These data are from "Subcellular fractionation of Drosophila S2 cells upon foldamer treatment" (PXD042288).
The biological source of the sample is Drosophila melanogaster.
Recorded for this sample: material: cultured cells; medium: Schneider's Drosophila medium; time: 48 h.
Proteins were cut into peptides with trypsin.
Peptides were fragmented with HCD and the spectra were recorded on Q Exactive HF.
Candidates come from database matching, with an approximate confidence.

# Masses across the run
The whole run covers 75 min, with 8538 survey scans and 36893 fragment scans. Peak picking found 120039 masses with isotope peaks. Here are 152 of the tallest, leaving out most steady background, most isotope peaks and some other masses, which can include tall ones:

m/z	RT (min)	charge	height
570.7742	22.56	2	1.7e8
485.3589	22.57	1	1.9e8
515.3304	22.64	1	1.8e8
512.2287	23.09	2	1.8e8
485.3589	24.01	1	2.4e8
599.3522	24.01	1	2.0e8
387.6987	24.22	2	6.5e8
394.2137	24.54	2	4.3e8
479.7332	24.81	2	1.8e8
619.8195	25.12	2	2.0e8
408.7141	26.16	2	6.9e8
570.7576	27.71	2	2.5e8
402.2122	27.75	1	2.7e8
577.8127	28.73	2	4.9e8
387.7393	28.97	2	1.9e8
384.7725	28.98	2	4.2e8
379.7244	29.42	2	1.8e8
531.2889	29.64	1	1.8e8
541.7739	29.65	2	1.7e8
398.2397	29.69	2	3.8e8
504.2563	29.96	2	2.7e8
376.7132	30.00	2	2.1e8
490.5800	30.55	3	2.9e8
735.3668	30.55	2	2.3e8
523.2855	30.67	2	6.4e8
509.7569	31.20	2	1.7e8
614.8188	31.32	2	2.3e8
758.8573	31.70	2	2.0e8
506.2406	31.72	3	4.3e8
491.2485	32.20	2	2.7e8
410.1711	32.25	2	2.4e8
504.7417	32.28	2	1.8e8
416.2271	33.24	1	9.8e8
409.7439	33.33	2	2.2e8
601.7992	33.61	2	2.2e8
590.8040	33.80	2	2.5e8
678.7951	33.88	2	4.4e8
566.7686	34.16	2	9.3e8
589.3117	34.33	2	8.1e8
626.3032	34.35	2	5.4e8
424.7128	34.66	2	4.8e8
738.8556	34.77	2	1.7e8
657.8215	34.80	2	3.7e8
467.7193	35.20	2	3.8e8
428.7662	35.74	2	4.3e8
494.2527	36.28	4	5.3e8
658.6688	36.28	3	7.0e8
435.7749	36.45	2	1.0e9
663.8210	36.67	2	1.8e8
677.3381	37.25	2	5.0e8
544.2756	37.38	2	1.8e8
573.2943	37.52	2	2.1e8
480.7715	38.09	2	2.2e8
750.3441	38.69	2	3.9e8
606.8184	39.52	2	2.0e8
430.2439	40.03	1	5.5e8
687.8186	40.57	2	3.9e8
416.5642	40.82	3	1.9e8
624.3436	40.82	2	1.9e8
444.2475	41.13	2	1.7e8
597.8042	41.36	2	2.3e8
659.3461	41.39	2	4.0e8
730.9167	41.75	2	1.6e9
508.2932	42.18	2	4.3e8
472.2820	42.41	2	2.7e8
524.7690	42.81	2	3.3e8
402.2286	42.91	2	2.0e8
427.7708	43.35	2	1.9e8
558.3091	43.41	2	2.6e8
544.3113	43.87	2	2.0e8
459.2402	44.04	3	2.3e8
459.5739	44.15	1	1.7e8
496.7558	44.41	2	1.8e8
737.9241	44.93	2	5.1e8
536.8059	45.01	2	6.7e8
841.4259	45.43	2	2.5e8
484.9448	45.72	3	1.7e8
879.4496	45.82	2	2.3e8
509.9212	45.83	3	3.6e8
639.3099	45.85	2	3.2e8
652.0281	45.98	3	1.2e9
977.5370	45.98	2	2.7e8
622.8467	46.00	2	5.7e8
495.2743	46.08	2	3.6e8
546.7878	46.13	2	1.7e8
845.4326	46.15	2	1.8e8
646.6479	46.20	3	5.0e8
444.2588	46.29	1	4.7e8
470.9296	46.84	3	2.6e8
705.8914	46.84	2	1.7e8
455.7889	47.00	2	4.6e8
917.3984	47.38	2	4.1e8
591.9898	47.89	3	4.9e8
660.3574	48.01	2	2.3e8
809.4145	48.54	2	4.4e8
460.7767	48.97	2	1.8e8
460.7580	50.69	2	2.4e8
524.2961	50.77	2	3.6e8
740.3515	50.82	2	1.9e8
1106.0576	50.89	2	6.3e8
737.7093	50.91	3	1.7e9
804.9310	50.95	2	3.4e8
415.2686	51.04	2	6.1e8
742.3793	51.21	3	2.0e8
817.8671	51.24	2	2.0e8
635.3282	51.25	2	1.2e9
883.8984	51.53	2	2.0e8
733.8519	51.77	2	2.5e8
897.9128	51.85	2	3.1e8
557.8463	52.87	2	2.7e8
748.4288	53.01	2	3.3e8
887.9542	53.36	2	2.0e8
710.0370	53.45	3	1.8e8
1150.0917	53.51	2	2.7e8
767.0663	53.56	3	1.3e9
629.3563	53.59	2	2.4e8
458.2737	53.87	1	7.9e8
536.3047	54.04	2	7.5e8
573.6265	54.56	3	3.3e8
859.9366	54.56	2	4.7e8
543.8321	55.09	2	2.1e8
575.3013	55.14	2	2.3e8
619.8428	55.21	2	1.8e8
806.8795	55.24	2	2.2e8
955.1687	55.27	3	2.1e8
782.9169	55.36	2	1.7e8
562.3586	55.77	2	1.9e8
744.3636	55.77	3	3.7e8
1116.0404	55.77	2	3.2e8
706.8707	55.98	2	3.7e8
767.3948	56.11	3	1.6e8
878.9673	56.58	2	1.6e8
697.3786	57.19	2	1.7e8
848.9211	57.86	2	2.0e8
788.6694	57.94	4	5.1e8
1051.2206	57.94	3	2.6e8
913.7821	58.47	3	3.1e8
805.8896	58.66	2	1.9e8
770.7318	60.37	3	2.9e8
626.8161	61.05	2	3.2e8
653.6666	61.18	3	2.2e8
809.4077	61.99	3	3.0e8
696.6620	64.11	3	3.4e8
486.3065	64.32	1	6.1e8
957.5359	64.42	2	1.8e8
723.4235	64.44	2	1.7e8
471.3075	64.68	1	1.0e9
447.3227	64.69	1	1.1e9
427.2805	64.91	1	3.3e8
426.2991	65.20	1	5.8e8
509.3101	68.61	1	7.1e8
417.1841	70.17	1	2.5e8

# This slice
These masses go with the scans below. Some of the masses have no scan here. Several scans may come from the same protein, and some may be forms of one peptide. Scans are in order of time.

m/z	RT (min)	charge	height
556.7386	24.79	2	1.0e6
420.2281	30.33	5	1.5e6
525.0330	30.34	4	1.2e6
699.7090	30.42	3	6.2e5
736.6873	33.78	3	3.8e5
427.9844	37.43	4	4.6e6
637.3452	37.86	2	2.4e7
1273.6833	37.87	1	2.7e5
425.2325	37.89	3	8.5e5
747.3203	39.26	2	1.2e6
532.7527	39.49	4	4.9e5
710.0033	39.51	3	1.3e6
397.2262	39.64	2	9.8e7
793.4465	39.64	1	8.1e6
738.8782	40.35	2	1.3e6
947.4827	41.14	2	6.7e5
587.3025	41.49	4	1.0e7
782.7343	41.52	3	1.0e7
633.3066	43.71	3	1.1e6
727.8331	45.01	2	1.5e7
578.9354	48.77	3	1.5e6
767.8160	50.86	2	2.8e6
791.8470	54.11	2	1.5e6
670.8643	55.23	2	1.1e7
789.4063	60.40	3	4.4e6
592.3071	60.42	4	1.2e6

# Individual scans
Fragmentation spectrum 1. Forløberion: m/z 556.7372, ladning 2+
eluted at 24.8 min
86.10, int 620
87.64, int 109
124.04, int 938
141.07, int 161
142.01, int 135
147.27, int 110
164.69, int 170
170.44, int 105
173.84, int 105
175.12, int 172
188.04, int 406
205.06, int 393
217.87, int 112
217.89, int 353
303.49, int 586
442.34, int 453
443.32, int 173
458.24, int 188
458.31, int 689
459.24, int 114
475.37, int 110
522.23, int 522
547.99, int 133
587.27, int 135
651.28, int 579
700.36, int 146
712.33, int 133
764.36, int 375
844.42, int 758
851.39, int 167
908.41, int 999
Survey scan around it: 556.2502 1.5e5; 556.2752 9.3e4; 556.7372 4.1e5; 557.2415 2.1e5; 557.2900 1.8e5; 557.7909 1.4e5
Annotation: y(8) (908.41) | y(8)-CH4SO (844.42) | Imm-L/I (86.10) | y(5) (651.28) | y(4) (522.23) | b(2) (205.06) | y(6) (764.36) | y(1) (175.12) | y(7) (851.39) | b(2)-CH4SO (141.07) | y(5)-CH4SO (587.27)
Top candidate: GM(ox)GSLEAM(ox)ER - 0.99
Protein: Inosine-5'-monophosphate dehydrogenase (ras, Q07152)

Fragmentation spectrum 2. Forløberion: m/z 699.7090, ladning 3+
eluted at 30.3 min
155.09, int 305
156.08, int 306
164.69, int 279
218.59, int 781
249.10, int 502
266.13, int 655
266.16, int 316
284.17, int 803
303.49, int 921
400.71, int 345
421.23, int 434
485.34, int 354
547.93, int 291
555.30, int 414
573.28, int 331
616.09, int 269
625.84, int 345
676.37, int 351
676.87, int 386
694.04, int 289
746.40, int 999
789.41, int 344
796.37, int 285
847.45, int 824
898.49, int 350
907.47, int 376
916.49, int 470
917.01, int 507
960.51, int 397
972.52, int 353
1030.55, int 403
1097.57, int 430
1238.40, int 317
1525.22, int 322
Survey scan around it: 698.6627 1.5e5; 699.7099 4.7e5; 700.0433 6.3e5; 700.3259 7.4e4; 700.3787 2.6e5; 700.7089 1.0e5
Annotation: y(6) (746.40) | y(7) (847.45) | y(2) (284.17) | b(2) (266.13) | b(2)-NH3 (249.10) | y(16)^2 (916.49) | y(3) (421.23) | y(9) (1097.57) | y(8) (960.51) | b(12)^2 iso1 (676.87) | b(16)^2 (907.47) | b(12)^2 (676.37) | b(11)^2 (625.84) | b(7)^2 (400.71) | b(14)^2 (789.41) | b(5) (573.28) | y(2)-H2O (266.16) | parent-NH3^3 (694.04)
Top candidate: HQAVHVQISHLTPEVHHK - 0.99
Protein: Cold shock domain-containing protein CG9705 (CG9705, Q9VVA0)

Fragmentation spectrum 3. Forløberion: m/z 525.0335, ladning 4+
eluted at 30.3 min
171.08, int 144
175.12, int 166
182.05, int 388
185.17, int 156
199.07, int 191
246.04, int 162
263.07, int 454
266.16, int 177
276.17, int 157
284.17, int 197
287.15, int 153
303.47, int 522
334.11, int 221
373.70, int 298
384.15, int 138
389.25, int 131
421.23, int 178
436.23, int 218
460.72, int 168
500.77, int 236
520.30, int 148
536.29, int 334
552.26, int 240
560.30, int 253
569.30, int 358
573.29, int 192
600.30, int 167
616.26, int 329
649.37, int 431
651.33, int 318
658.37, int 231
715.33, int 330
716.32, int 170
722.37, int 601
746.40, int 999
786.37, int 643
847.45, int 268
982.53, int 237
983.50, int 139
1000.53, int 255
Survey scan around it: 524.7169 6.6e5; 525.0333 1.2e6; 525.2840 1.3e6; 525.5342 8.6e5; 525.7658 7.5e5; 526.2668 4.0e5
The same neutral mass as scan 2, at another charge and at about the same time. Shared peaks include scan 2's b(5), y(2), y(3), y(6) and y(7).
Annotation: y(6) (746.40) | b(10)^2 (569.30) | y(6)^2 (373.70) | y(7) (847.45) | b(9) (1000.53) | b(10)-H2O^2 (560.30) | b(9)-H2O (982.53) | b(9)^2 (500.77) | b(4) (436.23) | y(2) (284.17) | b(5) (573.29) | y(3) (421.23) | y(2)-H2O (266.16) | b(5)^2 (287.15) | y(4) (520.30) | b(9)-NH3 (983.50)
Top candidate: HQAVHVQISHLTPEVHHK - 0.99
Protein: Cold shock domain-containing protein CG9705 (CG9705, Q9VVA0)

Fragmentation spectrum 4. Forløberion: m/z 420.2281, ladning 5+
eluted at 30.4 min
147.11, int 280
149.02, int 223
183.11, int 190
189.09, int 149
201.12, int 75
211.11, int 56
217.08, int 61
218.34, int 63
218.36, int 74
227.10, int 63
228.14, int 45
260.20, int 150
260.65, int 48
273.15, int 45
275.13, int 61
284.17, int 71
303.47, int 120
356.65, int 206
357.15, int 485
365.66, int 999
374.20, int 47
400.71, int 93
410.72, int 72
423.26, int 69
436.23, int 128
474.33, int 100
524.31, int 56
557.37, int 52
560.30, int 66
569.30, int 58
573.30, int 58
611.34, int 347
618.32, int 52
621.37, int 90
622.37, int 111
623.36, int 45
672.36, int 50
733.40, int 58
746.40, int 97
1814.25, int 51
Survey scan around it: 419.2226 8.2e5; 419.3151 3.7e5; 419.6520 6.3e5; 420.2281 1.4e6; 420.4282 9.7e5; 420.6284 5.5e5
Same neutral mass as scan 3, in a different charge state and at about the same time. Shared peaks include that scan's b(4), b(5), b(10)^2, y(2) and y(6).
Annotation: y(16)^3 (611.34) | y(1) (147.11) | b(4) (436.23) | y(6) (746.40) | b(7)^2 (400.71) | y(2) (284.17) | b(10)-H2O^2 (560.30) | b(5) (573.30) | b(10)^2 (569.30) | b(6) (672.36) | y(4)^2 (260.65)
Top candidate: HQAVHVQISHLTPEVHHK - 0.99
Protein: Cold shock domain-containing protein CG9705 (CG9705, Q9VVA0)

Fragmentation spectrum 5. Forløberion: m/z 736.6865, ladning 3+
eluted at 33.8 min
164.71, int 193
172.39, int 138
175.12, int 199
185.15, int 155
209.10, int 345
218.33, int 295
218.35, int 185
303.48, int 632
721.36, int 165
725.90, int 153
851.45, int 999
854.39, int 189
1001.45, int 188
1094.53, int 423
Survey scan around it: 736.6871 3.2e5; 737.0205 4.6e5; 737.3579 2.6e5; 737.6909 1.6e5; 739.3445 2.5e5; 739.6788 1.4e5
Annotation: y(7) (851.45) | y(9) (1094.53) | b(2) (209.10) | y(1) (175.12) | b(8) (854.39) | b(9) (1001.45) | b(7)-H2O (721.36)
Top candidate: AHTQSTIDM(ox)LNEPQNSLHR - 0.90
Protein: MICOS complex subunit (Mic26-27, Q9VEY5)

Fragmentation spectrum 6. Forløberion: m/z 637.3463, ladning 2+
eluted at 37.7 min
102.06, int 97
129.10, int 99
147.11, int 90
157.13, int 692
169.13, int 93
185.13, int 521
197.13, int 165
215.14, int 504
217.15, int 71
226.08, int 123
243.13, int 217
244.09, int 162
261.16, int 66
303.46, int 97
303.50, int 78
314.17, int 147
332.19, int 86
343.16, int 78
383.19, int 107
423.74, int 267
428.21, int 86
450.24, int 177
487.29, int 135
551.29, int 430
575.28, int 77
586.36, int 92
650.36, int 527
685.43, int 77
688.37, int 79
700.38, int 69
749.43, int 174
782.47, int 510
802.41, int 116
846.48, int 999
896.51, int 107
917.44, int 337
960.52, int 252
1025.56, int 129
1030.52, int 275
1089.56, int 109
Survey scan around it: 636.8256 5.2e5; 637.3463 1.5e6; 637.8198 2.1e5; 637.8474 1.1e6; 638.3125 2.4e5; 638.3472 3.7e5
Annotation: y(8) (846.48) | a(2) (157.13) | y(6) (650.36) | b(2) (185.13) | y(8)-CH4SO (782.47) | int(LE-CO) (215.14) | y(5) (551.29) | y(8)^2 (423.74) | y(9) (960.52) | int(LE) (243.13) | y(4) (450.24) | y(7) (749.43) | int(PV) (197.13) | int(EN) (244.09) | b(3) (314.17) | y(5)-CH4SO (487.29) | y(10)-CH4SO (1025.56) | int(EN-H2O) (226.08) | y(10) (1089.56) | y(1)-H2O (129.10) | Imm-E (102.06) | int(PV-CO) (169.13) | y(6)-CH4SO (586.36) | y(1) (147.11) | b(4) (428.21) | y(7)-CH4SO (685.43)
Top candidate: ALENPVVTGM(ox)VK - 0.99
Protein: Cold shock domain-containing protein CG9705 (CG9705, Q9VVA0)

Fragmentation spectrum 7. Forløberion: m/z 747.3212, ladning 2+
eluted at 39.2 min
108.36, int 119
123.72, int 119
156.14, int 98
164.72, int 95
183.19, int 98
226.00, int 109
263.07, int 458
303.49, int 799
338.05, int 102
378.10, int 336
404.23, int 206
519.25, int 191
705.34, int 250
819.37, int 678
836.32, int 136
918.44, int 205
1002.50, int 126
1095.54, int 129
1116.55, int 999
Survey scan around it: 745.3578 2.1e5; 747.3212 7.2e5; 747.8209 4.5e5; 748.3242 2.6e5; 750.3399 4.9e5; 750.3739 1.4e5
Annotation: y(9) (1116.55) | y(6) (819.37) | b(2) (263.07) | b(3) (378.10) | y(5) (705.34) | y(3) (404.23) | y(7) (918.44) | y(4) (519.25)
Top candidate: M(ox)DDPTVNWDQTR - 0.99
Protein: Elongation factor 1 alpha-like factor (eRF3, P91944)

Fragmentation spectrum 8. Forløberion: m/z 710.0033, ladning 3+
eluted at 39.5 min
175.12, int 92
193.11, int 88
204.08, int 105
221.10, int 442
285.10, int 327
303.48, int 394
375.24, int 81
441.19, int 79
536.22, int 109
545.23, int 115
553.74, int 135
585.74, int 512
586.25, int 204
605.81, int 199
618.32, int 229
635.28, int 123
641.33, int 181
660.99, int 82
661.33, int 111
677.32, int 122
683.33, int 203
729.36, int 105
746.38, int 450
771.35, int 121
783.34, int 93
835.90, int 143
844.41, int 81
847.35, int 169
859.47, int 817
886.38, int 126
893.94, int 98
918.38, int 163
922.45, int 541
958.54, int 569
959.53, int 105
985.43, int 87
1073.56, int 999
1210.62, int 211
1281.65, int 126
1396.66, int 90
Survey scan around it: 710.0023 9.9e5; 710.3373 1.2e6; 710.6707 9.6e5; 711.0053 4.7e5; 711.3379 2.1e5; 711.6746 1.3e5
Annotation: y(9) (1073.56) | y(7) (859.47) | y(8) (958.54) | y(16)^2 (922.45) | b(10)^2 (585.74) | y(6) (746.38) | b(4)^2 (221.10) | b(2) (285.10) | y(5) (618.32) | y(10) (1210.62) | y(10)^2 (605.81) | y(11)^2 (641.33) | b(7) (847.35) | b(8) (918.38) | y(14)-NH3^2 (835.90) | y(11) (1281.65) | b(11)^2 (635.28) | y(17)^3 iso1 (661.33) | y(6)-NH3 (729.36) | y(15)^2 (893.94) | b(7)-CH4SO (783.34) | y(1) (175.12) | y(17)^3 (660.99) | y(14)^2 (844.41) | y(3) (375.24) | b(4) (441.19)
Top candidate: M(ox)HGVQYDAHDVLQNESLR - 0.99
Protein: Glutaredoxin-related protein 5, mitochondrial (Grx5, Q8SXQ5)

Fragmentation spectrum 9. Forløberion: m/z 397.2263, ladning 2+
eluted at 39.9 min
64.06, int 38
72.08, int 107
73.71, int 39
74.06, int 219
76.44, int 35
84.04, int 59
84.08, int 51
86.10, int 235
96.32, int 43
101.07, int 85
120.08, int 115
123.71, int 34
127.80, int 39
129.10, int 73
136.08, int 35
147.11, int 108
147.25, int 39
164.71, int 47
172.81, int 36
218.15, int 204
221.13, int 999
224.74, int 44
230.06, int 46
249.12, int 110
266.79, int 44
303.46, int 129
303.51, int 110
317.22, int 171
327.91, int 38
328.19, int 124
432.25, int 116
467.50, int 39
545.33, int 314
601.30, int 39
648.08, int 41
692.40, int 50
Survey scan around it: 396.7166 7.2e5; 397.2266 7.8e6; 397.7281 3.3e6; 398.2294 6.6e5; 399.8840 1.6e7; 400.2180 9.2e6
Annotation: a(2) (221.13) | y(5) (545.33) | Imm-L/I (86.10) | a(1) (74.06) | y(4) (432.25) | Imm-F (120.08) | b(2) (249.12) | y(1) (147.11) | y(1)-H2O (129.10) | Imm-K-NH3 (84.08) | y(6) (692.40)
Top candidate: TFLPSTK - 0.95
Protein: LD44720p (Dmel\CG7530, Q9VFG7)

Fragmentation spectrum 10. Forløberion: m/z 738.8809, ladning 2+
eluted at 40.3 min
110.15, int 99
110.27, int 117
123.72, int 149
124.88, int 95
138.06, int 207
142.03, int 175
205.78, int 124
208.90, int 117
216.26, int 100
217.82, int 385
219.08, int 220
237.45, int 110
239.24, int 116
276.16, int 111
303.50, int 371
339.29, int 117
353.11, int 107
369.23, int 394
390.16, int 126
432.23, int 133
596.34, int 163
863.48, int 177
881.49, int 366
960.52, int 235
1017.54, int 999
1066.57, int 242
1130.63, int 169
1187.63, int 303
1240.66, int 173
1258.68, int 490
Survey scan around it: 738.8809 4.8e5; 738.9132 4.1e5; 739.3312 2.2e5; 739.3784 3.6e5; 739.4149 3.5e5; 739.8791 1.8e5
Annotation: y(9) (1017.54) | y(12) (1258.68) | y(11) (1187.63) | y(8) (960.52) | b(2) (219.08) | y(12)-H2O (1240.66) | y(10) (1130.63)
Top candidate: AM(ox)AGIGTNDTQLIR - 0.90
Protein: Annexin B11 (AnxB11, Q9VXG4)

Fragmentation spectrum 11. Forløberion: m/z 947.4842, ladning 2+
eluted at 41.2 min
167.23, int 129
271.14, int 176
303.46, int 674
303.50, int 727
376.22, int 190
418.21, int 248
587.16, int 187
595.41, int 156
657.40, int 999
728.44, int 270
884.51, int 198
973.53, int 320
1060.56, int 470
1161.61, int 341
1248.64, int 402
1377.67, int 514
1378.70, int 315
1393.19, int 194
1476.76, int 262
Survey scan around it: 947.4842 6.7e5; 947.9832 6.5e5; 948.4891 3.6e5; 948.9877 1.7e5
Annotation: y(6) (657.40) | y(14) (1377.67) | y(11) (1060.56) | y(13) (1248.64) | y(12) (1161.61) | y(10) (973.53) | y(7) (728.44) | y(15) (1476.76) | b(4) (418.21) | y(3) (376.22) | b(3) (271.14)
Top candidate: VNGFVESTSSSAAPAIQTK - 0.99
Protein: Inosine-5'-monophosphate dehydrogenase (ras, Q07152)

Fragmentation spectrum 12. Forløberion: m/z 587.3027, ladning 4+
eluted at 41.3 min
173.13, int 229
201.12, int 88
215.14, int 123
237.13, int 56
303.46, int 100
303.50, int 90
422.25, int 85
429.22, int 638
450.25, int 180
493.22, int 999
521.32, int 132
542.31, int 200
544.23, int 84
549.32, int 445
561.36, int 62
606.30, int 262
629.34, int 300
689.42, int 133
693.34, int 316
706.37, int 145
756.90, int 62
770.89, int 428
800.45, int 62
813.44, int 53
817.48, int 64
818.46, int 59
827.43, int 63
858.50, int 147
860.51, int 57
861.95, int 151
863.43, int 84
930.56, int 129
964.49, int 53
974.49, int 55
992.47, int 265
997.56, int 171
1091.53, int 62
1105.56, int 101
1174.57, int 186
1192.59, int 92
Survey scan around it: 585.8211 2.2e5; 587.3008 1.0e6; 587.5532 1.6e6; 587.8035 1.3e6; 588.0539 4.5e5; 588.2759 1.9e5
Annotation: y(4) (493.22) | y(4)-CH4SO (429.22) | b(5) (549.32) | b(14)^2 (770.89) | y(6) (693.34) | b(6)-NH3 (629.34) | y(5) (606.30) | int(LS-CO) (173.13) | y(5)-CH4SO (542.31) | b(4) (450.25) | b(9) (997.56) | b(16)-H2O^2 (861.95) | b(13)^2 (706.37) | a(5) (521.32) | int(TL) (215.14) | int(LS) (201.12) | a(4) (422.25) | int(PTSEE) (544.23) | b(15)^2 (827.43) | b(8) (860.51) | int(HV) (237.13)
Top candidate: LAQHVPTLHPTSEELSIGNM(ox)R - 0.90
Protein: small monomeric GTPase (Sar1, Q9VD29)

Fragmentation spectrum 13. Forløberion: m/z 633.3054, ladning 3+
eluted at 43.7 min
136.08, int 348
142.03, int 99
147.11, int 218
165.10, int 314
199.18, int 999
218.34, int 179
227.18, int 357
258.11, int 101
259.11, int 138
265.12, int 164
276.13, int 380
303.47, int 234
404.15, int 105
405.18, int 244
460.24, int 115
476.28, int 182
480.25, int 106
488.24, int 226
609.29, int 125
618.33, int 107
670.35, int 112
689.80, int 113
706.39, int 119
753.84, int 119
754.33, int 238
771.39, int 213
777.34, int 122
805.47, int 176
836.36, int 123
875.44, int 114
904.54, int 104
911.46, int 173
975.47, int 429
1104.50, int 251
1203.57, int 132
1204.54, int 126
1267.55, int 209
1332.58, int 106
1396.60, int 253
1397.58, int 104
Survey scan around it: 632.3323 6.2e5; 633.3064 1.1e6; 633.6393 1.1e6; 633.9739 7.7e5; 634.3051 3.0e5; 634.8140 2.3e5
Annotation: a(2) (199.18) | y(9) (975.47) | int(FQ) (276.13) | b(2) (227.18) | Imm-Y (136.08) | y(12) (1396.60) | y(10) (1104.50) | int(FQE) (405.18) | y(13)-NH3^2 (754.33) | y(1) (147.11) | y(7) (771.39) | y(11) (1267.55) | y(4) (476.28) | y(9)-CH4SO (911.46) | y(11)-CH4SO (1203.57) | y(14)^2 (836.36) | y(13)-H2O^2 (753.84) | y(12)-H2O^2 (689.80) | y(6) (670.35) | int(QE) (258.11)
Top candidate: LIFQEYEGM(ox)TGHSLEK - 0.99
Protein: Annexin B11 (AnxB11, Q9VXG4)

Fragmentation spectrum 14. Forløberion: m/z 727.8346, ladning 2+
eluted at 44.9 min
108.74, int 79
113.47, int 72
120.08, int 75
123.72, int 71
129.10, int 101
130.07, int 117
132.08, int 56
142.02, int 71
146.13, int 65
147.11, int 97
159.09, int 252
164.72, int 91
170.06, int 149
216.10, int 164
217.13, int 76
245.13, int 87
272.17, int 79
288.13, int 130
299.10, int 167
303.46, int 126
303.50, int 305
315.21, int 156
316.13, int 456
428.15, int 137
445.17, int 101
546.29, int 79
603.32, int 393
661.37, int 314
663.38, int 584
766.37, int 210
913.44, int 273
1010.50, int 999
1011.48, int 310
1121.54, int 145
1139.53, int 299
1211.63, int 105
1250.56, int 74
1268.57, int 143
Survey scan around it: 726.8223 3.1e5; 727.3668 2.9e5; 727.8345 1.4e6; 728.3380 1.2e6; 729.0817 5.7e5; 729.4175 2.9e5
Annotation: y(10) (1010.50) | b(2) (316.13) | y(7) (603.32) | y(11) (1139.53) | y(9) (913.44) | Imm-W (159.09) | y(8) (766.37) | y(3) (315.21) | y(11)-H2O (1121.54) | y(12) (1268.57) | a(2) (288.13) | b(3) (445.17) | y(1)-H2O (129.10) | y(1) (147.11) | int(PF) (245.13) | y(6) (546.29) | int(PF-CO) (217.13) | Imm-F (120.08) | y(12)-H2O (1250.56)
Top candidate: WEEPFYGGSSPAK - 0.99
Protein: Cold shock domain-containing protein CG9705 (CG9705, Q9VVA0)

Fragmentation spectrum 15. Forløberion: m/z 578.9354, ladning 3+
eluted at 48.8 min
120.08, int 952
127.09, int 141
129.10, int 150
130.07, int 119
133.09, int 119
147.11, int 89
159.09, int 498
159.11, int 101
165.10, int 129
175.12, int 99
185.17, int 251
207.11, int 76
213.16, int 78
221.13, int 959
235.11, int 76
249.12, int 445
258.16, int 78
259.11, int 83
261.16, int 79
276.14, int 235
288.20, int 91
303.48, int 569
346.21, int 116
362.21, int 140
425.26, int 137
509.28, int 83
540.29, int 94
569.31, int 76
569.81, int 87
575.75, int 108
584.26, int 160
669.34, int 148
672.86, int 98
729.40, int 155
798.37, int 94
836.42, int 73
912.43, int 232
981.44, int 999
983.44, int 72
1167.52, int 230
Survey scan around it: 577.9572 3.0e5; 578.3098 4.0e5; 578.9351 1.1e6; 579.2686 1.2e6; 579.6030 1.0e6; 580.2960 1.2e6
Annotation: -
Top candidate: no peptide assigned

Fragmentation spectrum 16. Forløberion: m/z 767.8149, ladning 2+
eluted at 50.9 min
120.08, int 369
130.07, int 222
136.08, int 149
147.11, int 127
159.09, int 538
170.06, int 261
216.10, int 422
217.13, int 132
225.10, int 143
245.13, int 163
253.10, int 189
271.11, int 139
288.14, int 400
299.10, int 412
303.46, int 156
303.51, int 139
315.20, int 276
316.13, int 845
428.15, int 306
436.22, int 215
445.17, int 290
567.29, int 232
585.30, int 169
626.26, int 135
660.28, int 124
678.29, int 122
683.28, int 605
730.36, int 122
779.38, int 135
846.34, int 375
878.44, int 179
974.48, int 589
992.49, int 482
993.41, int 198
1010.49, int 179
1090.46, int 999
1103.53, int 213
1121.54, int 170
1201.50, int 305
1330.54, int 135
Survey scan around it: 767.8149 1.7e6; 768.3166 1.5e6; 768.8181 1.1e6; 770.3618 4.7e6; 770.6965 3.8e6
Compared with scan 14, the neutral mass is about 79.96 Da heavier. Recurring here: that scan's b(2), b(3), y(1) and y(3). Moved by the same mass: scan 14's y(6) to 626.26, y(7) to 683.28, y(8) to 846.34, y(9) to 993.41, y(10) to 1090.46.
Annotation: y(10) (1090.46) | b(2) (316.13) | y(7) (683.28) | Imm-W (159.09) | y(10)-H3PO4 (992.49) | a(2) (288.14) | y(8) (846.34) | Imm-F (120.08) | y(11)-H2O (1201.50) | b(3) (445.17) | y(3) (315.20) | y(9) (993.41) | y(11)-H3PO4 (1121.54) | y(7)-H3PO4 (585.30) | int(PF) (245.13) | Imm-Y (136.08) | y(6) (626.26) | y(12)-H2O (1330.54) | int(PF-CO) (217.13) | y(1) (147.11)
Top candidate: WEEPFYGGSS(ph)PAK - 0.80; alternatively WEEPFYGGS(ph)SPAK - 0.15
Protein: Cold shock domain-containing protein CG9705 (CG9705, Q9VVA0)

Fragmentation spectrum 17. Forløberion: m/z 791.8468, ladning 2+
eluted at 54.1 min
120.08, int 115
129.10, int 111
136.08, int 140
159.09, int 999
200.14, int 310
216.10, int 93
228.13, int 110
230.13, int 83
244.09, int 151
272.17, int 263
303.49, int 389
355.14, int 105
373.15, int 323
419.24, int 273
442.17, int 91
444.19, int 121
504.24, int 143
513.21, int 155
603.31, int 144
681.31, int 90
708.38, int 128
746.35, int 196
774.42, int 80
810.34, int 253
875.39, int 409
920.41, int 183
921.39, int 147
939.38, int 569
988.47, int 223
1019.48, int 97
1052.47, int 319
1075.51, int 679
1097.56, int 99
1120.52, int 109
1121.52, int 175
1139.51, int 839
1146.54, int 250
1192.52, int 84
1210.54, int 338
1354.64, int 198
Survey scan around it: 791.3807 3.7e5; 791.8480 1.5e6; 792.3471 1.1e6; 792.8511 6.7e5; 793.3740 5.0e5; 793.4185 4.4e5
Annotation: Imm-W (159.09) | y(9) (1139.51) | y(9)-CH4SO (1075.51) | y(7) (939.38) | y(7)-CH4SO (875.39) | y(10) (1210.54) | b(3) (373.15) | y(8) (1052.47) | y(3) (419.24) | y(2) (272.17) | y(6) (810.34) | y(10)-CH4SO (1146.54) | y(8)-CH4SO (988.47) | b(5)-H2O (513.21) | y(7)-H2O (921.39) | b(4) (444.19) | Imm-F (120.08) | b(3)-H2O (355.14) | y(5) (681.31) | y(10)-H2O (1192.52)
Top candidate: ADWASIEEM(ox)DFPR - 0.99
Protein: Eukaryotic translation initiation factor 3 subunit D-1 (eIF3d1, Q9VCK0)

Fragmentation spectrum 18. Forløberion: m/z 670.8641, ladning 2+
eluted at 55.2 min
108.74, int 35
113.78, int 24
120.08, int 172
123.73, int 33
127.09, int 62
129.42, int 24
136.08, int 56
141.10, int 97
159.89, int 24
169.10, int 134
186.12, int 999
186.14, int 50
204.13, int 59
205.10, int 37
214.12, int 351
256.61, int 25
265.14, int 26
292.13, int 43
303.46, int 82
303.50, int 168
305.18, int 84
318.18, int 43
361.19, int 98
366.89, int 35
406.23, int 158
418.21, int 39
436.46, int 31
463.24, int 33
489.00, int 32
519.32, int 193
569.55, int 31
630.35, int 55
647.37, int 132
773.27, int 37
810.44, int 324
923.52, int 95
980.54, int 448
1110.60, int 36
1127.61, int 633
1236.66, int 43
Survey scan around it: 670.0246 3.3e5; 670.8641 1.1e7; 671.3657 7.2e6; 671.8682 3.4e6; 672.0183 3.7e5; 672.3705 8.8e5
Annotation: a(2) (186.12) | y(10) (1127.61) | y(9) (980.54) | b(2) (214.12) | y(7) (810.44) | y(5) (519.32) | Imm-F (120.08) | y(4) (406.23) | y(6) (647.37) | b(3) (361.19) | y(8) (923.52) | y(3) (305.18) | y(2) (204.13) | Imm-Y (136.08) | y(6)-NH3 (630.35) | int(YQ) (292.13) | int(FGL) (318.18) | b(4) (418.21) | int(FG) (205.10) | y(10)-NH3 (1110.60)
Top candidate: NVFGLYQLTTGK - 0.99
Protein: small monomeric GTPase (Sar1, Q9VD29)

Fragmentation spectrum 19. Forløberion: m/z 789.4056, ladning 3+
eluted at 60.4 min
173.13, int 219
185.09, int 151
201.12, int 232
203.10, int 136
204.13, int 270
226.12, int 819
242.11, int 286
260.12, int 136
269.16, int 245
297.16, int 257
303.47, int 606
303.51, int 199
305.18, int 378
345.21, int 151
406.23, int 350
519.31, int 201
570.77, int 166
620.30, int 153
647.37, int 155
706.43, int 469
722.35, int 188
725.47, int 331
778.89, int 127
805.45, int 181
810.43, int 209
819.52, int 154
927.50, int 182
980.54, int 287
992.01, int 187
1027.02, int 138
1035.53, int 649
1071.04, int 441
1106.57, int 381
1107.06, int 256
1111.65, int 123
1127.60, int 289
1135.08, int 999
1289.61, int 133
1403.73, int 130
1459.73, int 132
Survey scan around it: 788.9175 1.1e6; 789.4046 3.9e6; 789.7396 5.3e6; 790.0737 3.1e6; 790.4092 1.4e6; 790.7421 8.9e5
Against scan 18, this peptide measures about 1025.48 Da heavier. The peaks in common include that scan's y(2), y(3), y(4), y(5), y(6), y(7), y(9) and y(10).
Annotation: y(21)^2 (1135.08) | b(3) (226.12) | y(18)^2 (1035.53) | y(19)^2 (1071.04) | y(20)^2 (1106.57) | y(3) (305.18) | y(4) (406.23) | y(10) (1127.60) | y(9) (980.54) | int(TTG-H2O) (242.11) | y(2) (204.13) | b(4) (297.16) | a(4) (269.16) | y(7) (810.43) | y(5) (519.31) | b(14)^2 (722.35) | y(17)^2 (992.01) | y(16)^2 (927.50) | y(14)^2 (805.45) | b(11)^2 (570.77) | y(6) (647.37) | b(12)^2 (620.30) | int(TT-H2O) (185.09) | y(18)-NH3^2 (1027.02) | int(TT) (203.10) | int(TTG) (260.12) | b(15)^2 (778.89)
Top candidate: PGAASEDELRNVFGLYQLTTGK - 0.99
Protein: small monomeric GTPase (Sar1, Q9VD29)

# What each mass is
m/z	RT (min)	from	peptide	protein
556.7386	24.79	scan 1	GM(ox)GSLEAM(ox)ER	ras
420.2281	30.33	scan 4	HQAVHVQISHLTPEVHHK	CG9705
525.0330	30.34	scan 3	HQAVHVQISHLTPEVHHK	CG9705
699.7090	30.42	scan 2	HQAVHVQISHLTPEVHHK	CG9705
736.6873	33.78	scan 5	AHTQSTIDM(ox)LNEPQNSLHR	Mic26-27
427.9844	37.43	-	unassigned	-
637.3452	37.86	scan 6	ALENPVVTGM(ox)VK	CG9705
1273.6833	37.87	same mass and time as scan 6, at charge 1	ALENPVVTGM(ox)VK	CG9705
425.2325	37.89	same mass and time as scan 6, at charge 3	ALENPVVTGM(ox)VK	CG9705
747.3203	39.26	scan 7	M(ox)DDPTVNWDQTR	eRF3
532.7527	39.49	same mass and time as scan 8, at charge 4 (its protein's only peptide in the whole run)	M(ox)HGVQYDAHDVLQNESLR	Grx5 (rests on one peptide)
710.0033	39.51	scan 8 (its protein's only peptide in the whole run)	M(ox)HGVQYDAHDVLQNESLR	Grx5 (rests on one peptide)
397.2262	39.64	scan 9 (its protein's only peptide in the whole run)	TFLPSTK	LD44720p (Q9VFG7) (rests on one peptide)
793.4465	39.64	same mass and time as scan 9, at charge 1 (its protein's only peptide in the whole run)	TFLPSTK	LD44720p (Q9VFG7) (rests on one peptide)
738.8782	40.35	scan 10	AM(ox)AGIGTNDTQLIR	AnxB11
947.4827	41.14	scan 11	VNGFVESTSSSAAPAIQTK	ras
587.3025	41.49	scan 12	LAQHVPTLHPTSEELSIGNM(ox)R	Sar1
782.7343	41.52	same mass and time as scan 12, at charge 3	LAQHVPTLHPTSEELSIGNM(ox)R	Sar1
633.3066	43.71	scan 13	LIFQEYEGM(ox)TGHSLEK	AnxB11
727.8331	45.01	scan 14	WEEPFYGGSSPAK	CG9705
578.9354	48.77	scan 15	unassigned	-
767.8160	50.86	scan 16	WEEPFYGGSS(ph)PAK (site uncertain)	CG9705
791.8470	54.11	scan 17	ADWASIEEM(ox)DFPR	eIF3d1
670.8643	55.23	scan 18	NVFGLYQLTTGK	Sar1
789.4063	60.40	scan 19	PGAASEDELRNVFGLYQLTTGK	Sar1
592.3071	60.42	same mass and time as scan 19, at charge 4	PGAASEDELRNVFGLYQLTTGK	Sar1

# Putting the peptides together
- Scans 1 and 11: 2 peptides of Inosine-5'-monophosphate dehydrogenase (ras, Q07152). These scans cover residues 9-27 and 432-441 of its 537 residues.
- Scans 2, 3, 4, 6, 14 and 16: 3 peptides of Cold shock domain-containing protein CG9705 (CG9705, Q9VVA0). These scans cover residues 49-60 and 113-143 of its 143 residues.
- Scans 10 and 13: 2 peptides of Annexin B11 (AnxB11, Q9VXG4). These scans cover residues 397-412 and 447-460 of its 511 residues.
- Scans 12, 18 and 19: 3 peptides of small monomeric GTPase (Sar1, Q9VD29). These scans cover residues 45-65 and 134-155 of its 193 residues.